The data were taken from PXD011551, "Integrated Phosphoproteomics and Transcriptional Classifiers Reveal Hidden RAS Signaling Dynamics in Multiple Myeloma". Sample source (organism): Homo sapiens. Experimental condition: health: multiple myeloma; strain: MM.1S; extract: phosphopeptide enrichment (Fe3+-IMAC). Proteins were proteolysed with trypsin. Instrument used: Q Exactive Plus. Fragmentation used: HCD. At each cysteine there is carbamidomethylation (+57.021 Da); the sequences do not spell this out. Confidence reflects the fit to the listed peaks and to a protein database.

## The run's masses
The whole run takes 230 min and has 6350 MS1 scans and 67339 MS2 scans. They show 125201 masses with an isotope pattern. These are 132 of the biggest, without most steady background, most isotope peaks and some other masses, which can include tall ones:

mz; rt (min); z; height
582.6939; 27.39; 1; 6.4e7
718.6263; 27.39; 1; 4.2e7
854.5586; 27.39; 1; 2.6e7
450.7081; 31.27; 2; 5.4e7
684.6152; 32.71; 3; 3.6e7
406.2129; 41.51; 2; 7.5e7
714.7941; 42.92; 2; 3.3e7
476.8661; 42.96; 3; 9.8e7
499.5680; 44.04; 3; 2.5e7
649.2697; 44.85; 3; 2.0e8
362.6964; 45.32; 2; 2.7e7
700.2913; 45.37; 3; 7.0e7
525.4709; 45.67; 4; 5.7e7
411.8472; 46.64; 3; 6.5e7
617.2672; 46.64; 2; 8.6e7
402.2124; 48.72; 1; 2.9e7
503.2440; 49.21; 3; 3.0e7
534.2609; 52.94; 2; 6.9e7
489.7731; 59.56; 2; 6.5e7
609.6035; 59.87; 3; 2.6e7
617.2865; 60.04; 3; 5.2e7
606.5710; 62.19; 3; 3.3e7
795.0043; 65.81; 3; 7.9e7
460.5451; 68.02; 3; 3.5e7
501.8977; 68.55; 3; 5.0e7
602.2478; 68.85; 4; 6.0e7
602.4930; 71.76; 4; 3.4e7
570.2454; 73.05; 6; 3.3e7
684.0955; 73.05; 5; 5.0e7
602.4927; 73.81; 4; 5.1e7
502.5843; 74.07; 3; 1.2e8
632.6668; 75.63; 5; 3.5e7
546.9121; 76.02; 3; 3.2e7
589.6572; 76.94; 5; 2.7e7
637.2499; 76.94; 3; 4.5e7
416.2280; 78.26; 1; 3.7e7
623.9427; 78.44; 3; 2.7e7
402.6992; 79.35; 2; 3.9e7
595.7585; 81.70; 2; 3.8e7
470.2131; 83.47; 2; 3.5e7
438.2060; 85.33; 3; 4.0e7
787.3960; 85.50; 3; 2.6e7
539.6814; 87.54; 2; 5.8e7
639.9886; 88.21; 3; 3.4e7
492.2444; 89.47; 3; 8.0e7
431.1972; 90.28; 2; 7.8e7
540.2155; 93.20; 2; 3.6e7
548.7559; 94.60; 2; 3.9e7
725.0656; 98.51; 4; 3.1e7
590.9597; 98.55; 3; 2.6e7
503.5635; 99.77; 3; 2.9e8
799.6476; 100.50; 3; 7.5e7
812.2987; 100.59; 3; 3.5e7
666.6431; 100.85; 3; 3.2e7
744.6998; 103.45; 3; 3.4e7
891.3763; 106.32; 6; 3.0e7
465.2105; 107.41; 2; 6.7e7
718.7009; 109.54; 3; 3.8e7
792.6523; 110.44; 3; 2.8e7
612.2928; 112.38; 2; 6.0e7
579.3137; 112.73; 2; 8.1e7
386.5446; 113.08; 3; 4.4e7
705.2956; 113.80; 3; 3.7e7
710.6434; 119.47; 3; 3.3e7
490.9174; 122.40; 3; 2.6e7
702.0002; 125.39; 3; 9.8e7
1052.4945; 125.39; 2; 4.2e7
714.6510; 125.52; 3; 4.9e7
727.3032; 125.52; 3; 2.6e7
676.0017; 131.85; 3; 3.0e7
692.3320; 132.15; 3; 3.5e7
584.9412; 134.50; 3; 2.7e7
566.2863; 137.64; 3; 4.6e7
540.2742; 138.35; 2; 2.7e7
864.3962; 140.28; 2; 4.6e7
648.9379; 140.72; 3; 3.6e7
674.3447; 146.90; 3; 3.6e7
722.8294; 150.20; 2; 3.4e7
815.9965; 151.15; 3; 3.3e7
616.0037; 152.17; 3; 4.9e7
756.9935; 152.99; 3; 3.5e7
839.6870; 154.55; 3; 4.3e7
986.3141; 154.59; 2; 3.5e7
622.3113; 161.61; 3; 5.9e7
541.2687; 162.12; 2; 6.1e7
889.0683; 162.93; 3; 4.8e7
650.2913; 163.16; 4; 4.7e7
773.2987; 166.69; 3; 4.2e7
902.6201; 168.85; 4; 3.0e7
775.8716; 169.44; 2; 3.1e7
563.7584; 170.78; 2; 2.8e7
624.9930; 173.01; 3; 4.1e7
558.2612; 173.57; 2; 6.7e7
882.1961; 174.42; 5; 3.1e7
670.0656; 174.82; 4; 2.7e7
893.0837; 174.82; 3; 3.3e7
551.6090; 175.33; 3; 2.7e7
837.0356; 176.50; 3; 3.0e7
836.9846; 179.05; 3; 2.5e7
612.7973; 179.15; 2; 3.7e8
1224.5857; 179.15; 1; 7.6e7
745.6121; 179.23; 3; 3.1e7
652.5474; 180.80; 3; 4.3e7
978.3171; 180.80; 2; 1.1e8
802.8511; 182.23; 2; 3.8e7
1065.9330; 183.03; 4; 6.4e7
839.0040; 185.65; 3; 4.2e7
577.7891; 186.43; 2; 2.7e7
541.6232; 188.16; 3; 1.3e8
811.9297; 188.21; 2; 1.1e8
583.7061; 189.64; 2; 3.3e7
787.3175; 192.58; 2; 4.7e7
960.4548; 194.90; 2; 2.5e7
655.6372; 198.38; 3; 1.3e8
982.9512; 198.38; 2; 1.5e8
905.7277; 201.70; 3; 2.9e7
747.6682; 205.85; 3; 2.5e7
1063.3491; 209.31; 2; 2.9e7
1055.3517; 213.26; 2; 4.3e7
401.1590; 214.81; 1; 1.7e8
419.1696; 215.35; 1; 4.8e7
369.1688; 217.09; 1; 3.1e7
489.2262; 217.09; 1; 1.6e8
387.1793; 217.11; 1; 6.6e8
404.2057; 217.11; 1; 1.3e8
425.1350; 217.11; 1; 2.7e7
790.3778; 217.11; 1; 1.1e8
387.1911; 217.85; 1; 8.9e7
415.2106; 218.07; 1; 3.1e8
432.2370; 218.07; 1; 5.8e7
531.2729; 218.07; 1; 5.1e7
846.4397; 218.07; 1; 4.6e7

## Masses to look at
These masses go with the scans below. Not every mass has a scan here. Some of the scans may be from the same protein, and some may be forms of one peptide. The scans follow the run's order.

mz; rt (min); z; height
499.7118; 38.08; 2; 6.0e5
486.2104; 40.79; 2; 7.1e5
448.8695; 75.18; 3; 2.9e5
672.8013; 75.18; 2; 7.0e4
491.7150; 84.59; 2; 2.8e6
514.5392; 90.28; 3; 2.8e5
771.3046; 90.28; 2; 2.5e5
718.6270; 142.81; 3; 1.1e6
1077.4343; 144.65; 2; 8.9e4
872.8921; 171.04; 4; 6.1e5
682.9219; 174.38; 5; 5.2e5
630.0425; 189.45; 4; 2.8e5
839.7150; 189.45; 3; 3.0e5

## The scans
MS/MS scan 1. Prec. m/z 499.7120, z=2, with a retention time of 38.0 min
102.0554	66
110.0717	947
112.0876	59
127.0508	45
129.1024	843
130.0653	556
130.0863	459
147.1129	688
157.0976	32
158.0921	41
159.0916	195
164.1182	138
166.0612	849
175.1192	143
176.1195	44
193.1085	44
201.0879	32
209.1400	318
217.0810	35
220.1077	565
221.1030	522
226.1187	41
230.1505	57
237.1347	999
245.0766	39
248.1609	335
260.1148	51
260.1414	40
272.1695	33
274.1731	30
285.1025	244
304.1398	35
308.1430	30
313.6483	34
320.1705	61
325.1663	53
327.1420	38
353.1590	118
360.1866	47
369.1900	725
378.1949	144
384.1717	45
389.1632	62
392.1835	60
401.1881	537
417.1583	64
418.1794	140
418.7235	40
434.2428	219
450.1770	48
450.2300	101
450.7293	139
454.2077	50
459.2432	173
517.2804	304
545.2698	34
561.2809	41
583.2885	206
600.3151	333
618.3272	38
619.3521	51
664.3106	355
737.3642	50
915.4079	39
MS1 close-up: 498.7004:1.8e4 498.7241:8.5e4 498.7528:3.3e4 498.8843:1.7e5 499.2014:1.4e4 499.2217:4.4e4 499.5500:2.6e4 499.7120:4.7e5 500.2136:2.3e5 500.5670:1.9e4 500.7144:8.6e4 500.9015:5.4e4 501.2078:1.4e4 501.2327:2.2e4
Fragment annotation: 147.1129 y1 +K, 248.1609 y2 +T, 434.2428 y3 +W, 450.1770 y6++ +HM[Oxidation]T[Phospho], 237.1347 b2 +VH, 384.1717 b3 +M[Oxidation], 129.1024 y1-H2O, 130.0863 y1-NH3, 230.1505 y2-H2O, 517.2804 y4-H3PO4, 664.3106 y5-H3PO4, 401.1881 y6-H3PO4++, 418.1794 y6-CH4SO++, 320.1705 b3-CH4SO, 209.1400 a2, 450.7293 prec-H3PO4++, 285.1025 int HM[Oxidation], 110.0717 immonium H, 159.0916 immonium W
Rank 1: VHM[Oxidation]T[Phospho]WTK, 0.99
Protein: Solute carrier family 12 member 6 (SLC12A6, Q9UHW9)

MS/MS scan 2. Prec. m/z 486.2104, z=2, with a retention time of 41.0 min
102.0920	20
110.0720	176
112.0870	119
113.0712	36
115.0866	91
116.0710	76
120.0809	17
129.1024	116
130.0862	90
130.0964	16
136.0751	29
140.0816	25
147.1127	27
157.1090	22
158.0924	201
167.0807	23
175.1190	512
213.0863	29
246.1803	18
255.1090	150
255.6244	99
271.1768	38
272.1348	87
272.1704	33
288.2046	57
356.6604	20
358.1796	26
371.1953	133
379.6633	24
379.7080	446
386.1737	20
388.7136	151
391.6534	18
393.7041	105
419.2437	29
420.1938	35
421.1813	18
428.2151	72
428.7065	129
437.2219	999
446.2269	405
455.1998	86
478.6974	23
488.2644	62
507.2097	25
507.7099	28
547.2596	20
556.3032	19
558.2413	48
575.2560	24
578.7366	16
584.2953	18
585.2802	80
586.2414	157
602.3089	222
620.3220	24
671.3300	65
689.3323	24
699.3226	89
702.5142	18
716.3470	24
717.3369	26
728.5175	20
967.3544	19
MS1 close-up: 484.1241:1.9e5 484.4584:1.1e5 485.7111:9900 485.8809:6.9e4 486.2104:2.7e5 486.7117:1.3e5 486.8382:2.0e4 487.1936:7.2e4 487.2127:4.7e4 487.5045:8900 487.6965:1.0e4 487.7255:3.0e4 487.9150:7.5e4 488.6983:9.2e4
Fragment annotation: 175.1190 y1 +R, 288.2046 y2 +L, 419.2437 y3 +M, 586.2414 y4 +S[Phospho], 272.1348 b2 +DR, 386.1737 b3 +N, 157.1090 y1-H2O, 158.0924 y1-NH3, 271.1768 y2-NH3, 488.2644 y4-H3PO4, 602.3089 y5-H3PO4, 379.7080 y6-H3PO4++, 255.1090 b2-NH3, 455.1998 b4-H3PO4, 699.3226 b6-H3PO4, 358.1796 a3, 437.2219 prec-H3PO4++, 112.0870 immonium R-NH3
Rank 1: DRNS[Phospho]MLR, 0.99
Protein: Solute carrier family 12 member 6 (SLC12A6, Q9UHW9)

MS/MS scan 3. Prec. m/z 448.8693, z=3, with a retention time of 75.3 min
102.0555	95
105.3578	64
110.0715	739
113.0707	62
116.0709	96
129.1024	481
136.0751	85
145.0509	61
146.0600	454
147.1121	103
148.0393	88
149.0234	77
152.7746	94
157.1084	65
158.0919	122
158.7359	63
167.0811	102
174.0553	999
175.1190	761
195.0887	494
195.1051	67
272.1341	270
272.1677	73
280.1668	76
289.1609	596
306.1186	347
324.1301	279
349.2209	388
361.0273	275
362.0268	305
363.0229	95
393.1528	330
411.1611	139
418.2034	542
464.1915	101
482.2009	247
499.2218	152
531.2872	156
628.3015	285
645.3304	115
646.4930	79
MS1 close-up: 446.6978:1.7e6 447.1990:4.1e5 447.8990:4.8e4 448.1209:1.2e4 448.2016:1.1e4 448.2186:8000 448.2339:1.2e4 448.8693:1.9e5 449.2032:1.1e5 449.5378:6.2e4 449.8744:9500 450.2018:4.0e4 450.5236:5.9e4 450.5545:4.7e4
Fragment annotation: 175.1190 y1 +R, 289.1609 y2 +N, 418.2034 y3 +E, 531.2872 y4 +L, 174.0553 b1 +[Acetyl]-M, 157.1084 y1-H2O, 158.0919 y1-NH3, 272.1341 y2-NH3, 102.0555 immonium E
Rank 1: [Acetyl]-MM[Oxidation]RRT[Phospho]LENR, 0.85; or [Acetyl]-M[Oxidation]MRRT[Phospho]LENR, 0.15
Protein: CBY1-interacting BAR domain-containing protein 1 (CIBAR1, A1XBS5)

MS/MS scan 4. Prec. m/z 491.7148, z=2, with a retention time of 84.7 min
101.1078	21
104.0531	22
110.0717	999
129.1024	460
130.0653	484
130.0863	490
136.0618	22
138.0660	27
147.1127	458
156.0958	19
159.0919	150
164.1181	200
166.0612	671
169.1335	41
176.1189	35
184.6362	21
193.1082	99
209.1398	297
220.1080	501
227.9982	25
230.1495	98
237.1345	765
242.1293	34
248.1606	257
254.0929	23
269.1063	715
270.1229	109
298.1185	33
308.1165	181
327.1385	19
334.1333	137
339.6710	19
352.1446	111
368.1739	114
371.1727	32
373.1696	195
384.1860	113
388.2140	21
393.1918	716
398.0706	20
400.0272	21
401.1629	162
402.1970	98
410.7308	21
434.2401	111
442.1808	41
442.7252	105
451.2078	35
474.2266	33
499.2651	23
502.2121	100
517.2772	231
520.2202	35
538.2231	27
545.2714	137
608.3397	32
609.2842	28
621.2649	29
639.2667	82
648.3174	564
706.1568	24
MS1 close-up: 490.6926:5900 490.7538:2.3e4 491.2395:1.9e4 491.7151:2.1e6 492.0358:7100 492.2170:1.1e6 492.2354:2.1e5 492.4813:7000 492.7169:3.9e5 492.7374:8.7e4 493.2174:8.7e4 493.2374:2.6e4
Compared with scan 1, the neutral mass is about 15.99 Da lighter. Recurring here: scan 1's b2, y1, y2 and y3. Moved by the same mass, divided by the ion's charge: scan 1's b3 to 368.1739, y6++ to 442.1808.
Fragment annotation: 147.1127 y1 +K, 248.1606 y2 +T, 434.2401 y3 +W, 442.1808 y6++ +HMT[Phospho], 237.1345 b2 +VH, 368.1739 b3 +M, 129.1024 y1-H2O, 130.0863 y1-NH3, 230.1495 y2-H2O, 517.2772 y4-H3PO4, 648.3174 y5-H3PO4, 393.1918 y6-H3PO4++, 451.2078 b4-H3PO4, 209.1398 a2, 442.7252 prec-H3PO4++, 269.1063 int HM, 101.1078 immonium K, 104.0531 immonium M, 110.0717 immonium H, 159.0919 immonium W
Rank 1: VHMT[Phospho]WTK, 0.99
Protein: Solute carrier family 12 member 6 (SLC12A6, Q9UHW9)

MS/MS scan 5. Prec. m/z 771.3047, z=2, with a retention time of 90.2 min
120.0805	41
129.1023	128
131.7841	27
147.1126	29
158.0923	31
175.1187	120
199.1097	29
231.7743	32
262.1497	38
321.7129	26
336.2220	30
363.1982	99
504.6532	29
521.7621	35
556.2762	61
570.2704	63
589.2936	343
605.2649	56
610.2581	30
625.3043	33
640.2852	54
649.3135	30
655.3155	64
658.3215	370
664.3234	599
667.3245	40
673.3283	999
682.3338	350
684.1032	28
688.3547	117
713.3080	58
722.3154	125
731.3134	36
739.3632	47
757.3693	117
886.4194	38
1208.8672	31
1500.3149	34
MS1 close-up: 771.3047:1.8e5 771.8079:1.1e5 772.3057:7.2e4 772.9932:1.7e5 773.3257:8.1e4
Fragment annotation: 175.1187 y1 +R, 262.1497 y2 +S, 363.1982 y3 +T, 589.2936 y5 +PE, 688.3547 y6 +V, 158.0923 y1-NH3, 886.4194 y8-H3PO4, 521.7621 y9-H3PO4++, 605.2649 y10-H3PO4++, 722.3154 prec-H3PO4++, 120.0805 immonium F
Rank 1: FSS[Phospho]RES[Phospho]VPETSR, 0.90; or FS[Phospho]SRES[Phospho]VPETSR, 0.10
Protein: Solute carrier family 12 member 6 (SLC12A6, Q9UHW9)

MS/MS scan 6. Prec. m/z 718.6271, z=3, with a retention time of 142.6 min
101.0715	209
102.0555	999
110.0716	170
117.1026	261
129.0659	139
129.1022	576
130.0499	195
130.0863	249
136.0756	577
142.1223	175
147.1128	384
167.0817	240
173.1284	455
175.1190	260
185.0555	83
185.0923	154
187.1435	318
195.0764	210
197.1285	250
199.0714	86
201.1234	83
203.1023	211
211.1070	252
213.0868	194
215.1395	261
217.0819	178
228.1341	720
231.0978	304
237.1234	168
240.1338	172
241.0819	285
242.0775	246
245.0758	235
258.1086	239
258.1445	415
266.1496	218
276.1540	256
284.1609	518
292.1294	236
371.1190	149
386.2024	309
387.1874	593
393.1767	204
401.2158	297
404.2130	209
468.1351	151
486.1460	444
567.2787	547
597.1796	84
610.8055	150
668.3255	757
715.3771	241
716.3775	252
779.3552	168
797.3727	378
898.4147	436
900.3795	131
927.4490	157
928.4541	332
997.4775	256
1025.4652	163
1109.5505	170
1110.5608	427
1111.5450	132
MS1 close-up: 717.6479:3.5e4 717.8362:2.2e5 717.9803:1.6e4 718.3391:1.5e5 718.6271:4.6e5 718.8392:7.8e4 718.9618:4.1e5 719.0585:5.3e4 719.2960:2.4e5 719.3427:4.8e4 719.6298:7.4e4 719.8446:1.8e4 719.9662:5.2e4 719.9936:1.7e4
Fragment annotation: 147.1128 y1 +K, 276.1540 y2 +E, 404.2130 y3 +Q, 567.2787 y4 +Y, 668.3255 y5 +T, 797.3727 y6 +E, 898.4147 y7 +T, 215.1395 b2 +LT, 129.1022 y1-H2O, 130.0863 y1-NH3, 258.1445 y2-H2O, 386.2024 y3-H2O, 387.1874 y3-NH3, 779.3552 y6-H2O, 197.1285 b2-H2O, 284.1609 b3-H3PO4, 187.1435 a2, 393.1767 int TYQ, 101.0715 immonium Q, 102.0555 immonium E, 136.0756 immonium Y
Rank 1: LTS[Phospho]IGSDEDEETETYQEK, 0.55; or LTSIGS[Phospho]DEDEETETYQEK, 0.35; or LT[Phospho]SIGSDEDEETETYQEK, 0.05
Protein: Solute carrier family 12 member 6 (SLC12A6, Q9UHW9)

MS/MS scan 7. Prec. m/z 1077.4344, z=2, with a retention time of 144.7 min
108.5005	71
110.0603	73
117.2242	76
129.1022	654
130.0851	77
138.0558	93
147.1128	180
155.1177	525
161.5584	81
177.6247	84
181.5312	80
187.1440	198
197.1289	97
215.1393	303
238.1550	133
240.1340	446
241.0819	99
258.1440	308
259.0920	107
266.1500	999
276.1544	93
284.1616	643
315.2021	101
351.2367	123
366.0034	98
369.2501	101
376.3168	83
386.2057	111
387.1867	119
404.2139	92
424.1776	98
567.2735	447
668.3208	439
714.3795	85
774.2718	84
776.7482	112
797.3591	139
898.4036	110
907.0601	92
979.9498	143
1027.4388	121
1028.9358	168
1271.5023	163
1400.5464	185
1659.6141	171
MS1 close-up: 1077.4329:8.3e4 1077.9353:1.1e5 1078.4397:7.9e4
Fragment annotation: 147.1128 y1 +K, 276.1544 y2 +E, 404.2139 y3 +Q, 567.2735 y4 +Y, 668.3208 y5 +T, 797.3591 y6 +E, 898.4036 y7 +T, 1027.4388 y8 +E, 1271.5023 y10 +DE, 1400.5464 y11 +E, 1659.6141 y14 +GSD, 215.1393 b2 +LT, 129.1022 y1-H2O, 130.0851 y1-NH3, 258.1440 y2-H2O, 386.2057 y3-H2O, 387.1867 y3-NH3, 197.1289 b2-H2O, 284.1616 b3-H3PO4, 187.1440 a2, 241.0819 int EE-H2O, 259.0920 int EE
Rank 1: LTS[Phospho]IGSDEDEETETYQEK, 0.85; or LTSIGS[Phospho]DEDEETETYQEK, 0.10; or LT[Phospho]SIGSDEDEETETYQEK, 0.05
Protein: Solute carrier family 12 member 6 (SLC12A6, Q9UHW9)

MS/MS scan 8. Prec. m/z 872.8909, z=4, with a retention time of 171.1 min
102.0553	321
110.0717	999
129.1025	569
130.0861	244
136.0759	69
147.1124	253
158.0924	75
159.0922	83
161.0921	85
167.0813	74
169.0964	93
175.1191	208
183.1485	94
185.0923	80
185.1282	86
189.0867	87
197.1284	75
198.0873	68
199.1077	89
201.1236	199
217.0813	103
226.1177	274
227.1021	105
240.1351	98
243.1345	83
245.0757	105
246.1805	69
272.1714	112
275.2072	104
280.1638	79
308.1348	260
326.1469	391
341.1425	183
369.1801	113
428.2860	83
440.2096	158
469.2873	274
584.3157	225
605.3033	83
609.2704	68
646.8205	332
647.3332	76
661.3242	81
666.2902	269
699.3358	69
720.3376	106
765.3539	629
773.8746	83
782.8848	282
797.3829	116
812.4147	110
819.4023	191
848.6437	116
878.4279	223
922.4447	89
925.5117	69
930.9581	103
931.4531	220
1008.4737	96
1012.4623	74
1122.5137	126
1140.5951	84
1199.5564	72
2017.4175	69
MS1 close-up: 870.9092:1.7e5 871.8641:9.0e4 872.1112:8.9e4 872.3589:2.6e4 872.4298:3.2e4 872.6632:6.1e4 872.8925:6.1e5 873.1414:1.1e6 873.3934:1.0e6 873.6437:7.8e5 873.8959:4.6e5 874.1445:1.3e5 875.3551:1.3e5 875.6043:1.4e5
Fragment annotation: 147.1124 y1 +K, 275.2072 y2 +K, 469.2873 y4 +GH, 584.3157 y5 +D, 699.3358 y6 +D, 812.4147 y7 +L, 925.5117 y8 +L, 1140.5951 y10 +SQ, 782.8848 y14++, 189.0867 b2 +TS, 326.1469 b3 +H, 666.2902 b6 +PQD, 765.3539 b7 +V, 878.4279 b8 +I, 1122.5137 b10 +ED, 129.1025 y1-H2O, 130.0861 y1-NH3, 930.9581 y17-H3PO4++, 308.1348 b3-H2O, 773.8746 b14-H3PO4++, 161.0921 a2, 217.0813 int ED-CO, 226.1177 int PQ, 243.1345 int IE, 245.0757 int ED, 341.1425 int PQD, 440.2096 int PQDV, 102.0553 immonium E, 110.0717 immonium H, 931.4531 y17-H3PO4++ isotope
Rank 1: TSHPQDVIEDLS[Phospho]QNS[Phospho]ITGEHSQLLDDGHKK, 0.80; or TSHPQDVIEDLS[Phospho]QNSIT[Phospho]GEHSQLLDDGHKK, 0.15
Protein: Solute carrier family 12 member 6 (SLC12A6, Q9UHW9)

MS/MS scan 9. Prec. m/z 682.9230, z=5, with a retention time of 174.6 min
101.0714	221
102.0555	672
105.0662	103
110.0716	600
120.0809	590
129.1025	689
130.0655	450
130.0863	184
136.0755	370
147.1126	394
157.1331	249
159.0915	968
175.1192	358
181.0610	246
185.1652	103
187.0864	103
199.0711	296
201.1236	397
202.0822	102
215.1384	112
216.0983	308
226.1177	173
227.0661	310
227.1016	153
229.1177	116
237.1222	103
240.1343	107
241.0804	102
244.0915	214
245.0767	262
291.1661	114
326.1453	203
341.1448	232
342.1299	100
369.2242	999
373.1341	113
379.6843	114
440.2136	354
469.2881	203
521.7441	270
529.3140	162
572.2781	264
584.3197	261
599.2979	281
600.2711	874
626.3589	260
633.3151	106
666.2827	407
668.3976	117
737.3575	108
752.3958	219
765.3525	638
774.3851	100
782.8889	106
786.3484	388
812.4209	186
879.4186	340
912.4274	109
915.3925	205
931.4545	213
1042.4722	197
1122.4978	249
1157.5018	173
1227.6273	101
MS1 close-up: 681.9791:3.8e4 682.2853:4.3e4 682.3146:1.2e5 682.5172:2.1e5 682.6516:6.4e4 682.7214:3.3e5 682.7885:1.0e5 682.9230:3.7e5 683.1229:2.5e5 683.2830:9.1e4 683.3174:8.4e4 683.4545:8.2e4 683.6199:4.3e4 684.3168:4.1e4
Fragment annotation: 147.1126 y1 +K, 469.2881 y4 +GHK, 584.3197 y5 +D, 812.4209 y7 +LD, 782.8889 y14++, 326.1453 b3 +TSH, 666.2827 b6 +PQD, 765.3525 b7 +V, 1122.4978 b10 +IED, 129.1025 y1-H2O, 130.0863 y1-NH3, 931.4545 y17-NH3++, 737.3575 a7, 341.1448 int PQD, 440.2136 int PQDV, 101.0714 immonium Q, 102.0555 immonium E, 110.0716 immonium H
Rank 1: TSHPQDVIEDLS[Phospho]QNSITGEHSQLLDDGHKK via the M+2 peak, 0.35; or TSHPQDVIEDLSQNS[Phospho]ITGEHSQLLDDGHKK via the M+2 peak, 0.30; or TSHPQDVIEDLSQNSITGEHS[Phospho]QLLDDGHKK via the M+2 peak, 0.10; or TSHPQDVIEDLSQNSIT[Phospho]GEHSQLLDDGHKK via the M+2 peak, 0.10; or another sequence or form, 0.15
Protein: Solute carrier family 12 member 6 (SLC12A6, Q9UHW9)

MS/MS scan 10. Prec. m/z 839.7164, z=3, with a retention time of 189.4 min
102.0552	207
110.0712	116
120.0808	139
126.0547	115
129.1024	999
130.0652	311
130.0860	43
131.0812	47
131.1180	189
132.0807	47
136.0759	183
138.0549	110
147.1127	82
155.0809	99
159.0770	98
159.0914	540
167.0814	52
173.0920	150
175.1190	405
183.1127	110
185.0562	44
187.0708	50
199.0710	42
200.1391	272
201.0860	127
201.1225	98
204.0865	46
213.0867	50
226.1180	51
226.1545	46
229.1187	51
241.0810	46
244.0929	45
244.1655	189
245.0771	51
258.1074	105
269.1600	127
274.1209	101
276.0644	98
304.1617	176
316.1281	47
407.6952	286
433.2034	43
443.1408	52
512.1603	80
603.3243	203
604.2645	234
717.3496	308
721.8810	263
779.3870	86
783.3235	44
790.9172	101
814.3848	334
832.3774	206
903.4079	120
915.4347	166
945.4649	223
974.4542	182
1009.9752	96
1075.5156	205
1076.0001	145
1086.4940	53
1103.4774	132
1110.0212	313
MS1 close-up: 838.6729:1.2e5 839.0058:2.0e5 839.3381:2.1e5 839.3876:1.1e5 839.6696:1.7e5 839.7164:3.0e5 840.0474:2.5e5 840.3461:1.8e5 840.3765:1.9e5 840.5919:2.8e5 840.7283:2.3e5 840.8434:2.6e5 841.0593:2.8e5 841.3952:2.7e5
Fragment annotation: 175.1190 y1 +R, 603.3243 y5, 721.8810 y12++, 779.3870 y13++ +D, 945.4649 y16++ +GFQ, 1009.9752 y17++ +E, 1075.5156 y18++ +M, 200.1391 b2 +AK, 1110.0212 y19-H3PO4++, 183.1127 b2-NH3, 269.1600 b3-H3PO4, 241.0810 b4-NH3++, 102.0552 immonium E, 120.0808 immonium F
Rank 1: AKS[Phospho]MEGFQDLLNMRPDQSNVR via the M+1 peak, 0.90
Protein: Solute carrier family 12 member 6 (SLC12A6, Q9UHW9)

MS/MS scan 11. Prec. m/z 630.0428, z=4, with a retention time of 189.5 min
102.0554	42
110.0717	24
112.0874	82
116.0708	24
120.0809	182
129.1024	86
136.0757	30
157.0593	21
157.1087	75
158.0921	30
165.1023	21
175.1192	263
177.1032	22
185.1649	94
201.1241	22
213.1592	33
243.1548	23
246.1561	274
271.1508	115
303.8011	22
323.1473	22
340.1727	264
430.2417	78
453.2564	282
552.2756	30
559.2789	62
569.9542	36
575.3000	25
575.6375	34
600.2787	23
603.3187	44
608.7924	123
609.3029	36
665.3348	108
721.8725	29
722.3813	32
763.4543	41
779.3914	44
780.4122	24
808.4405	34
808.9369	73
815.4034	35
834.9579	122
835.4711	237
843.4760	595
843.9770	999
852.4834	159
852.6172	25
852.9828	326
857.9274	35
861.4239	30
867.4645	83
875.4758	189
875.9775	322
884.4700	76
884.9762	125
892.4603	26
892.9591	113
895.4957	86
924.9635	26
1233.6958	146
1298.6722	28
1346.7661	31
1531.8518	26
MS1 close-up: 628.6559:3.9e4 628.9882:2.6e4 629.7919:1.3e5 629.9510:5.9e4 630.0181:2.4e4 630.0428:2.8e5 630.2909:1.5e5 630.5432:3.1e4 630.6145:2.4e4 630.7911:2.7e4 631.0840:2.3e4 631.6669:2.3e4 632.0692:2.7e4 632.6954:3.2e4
Fragment annotation: 175.1192 y1 +R, 603.3187 y5, 815.4034 y7 +PD, 608.7924 y10++ +NMR, 665.3348 y11++ +L, 721.8725 y12++ +L, 779.3914 y13++ +D, 600.2787 b15+++, 157.1087 y1-H2O, 158.0921 y1-NH3, 102.0554 immonium E, 112.0874 immonium R-NH3, 120.0809 immonium F
Rank 1: AKS[Phospho]MEGFQDLLNMRPDQSNVR via the M+1 peak, 0.90
Protein: Solute carrier family 12 member 6 (SLC12A6, Q9UHW9)

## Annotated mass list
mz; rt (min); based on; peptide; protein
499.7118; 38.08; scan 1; VHM[Oxidation]T[Phospho]WTK; SLC12A6
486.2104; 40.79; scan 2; DRNS[Phospho]MLR; SLC12A6
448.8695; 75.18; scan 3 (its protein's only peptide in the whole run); [Acetyl]-MM[Oxidation]RRT[Phospho]LENR (site uncertain); CIBAR1 (rests on one peptide)
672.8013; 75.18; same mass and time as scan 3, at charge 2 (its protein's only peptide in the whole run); [Acetyl]-MM[Oxidation]RRT[Phospho]LENR (site uncertain); CIBAR1 (rests on one peptide)
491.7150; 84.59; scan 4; VHMT[Phospho]WTK; SLC12A6
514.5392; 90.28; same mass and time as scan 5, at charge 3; FSS[Phospho]RES[Phospho]VPETSR (site uncertain); SLC12A6
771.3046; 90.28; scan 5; FSS[Phospho]RES[Phospho]VPETSR (site uncertain); SLC12A6
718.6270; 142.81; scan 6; LTS[Phospho]IGSDEDEETETYQEK (site uncertain); SLC12A6
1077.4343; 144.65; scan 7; LTS[Phospho]IGSDEDEETETYQEK (site uncertain); SLC12A6
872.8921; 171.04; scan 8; TSHPQDVIEDLS[Phospho]QNS[Phospho]ITGEHSQLLDDGHKK (site uncertain); SLC12A6
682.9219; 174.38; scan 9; TSHPQDVIEDLS[Phospho]QNSITGEHSQLLDDGHKK via the M+2 peak (site uncertain); SLC12A6
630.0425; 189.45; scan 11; AKS[Phospho]MEGFQDLLNMRPDQSNVR via the M+1 peak; SLC12A6
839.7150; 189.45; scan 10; AKS[Phospho]MEGFQDLLNMRPDQSNVR via the M+1 peak; SLC12A6

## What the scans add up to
- Scans 1, 2, 4, 5, 6, 7, 8, 9, 10 and 11: 6 peptides of Solute carrier family 12 member 6 (SLC12A6, Q9UHW9). These scans cover residues 45-56, 82-111, 1020-1051 and 1062-1082 of its 1150 residues.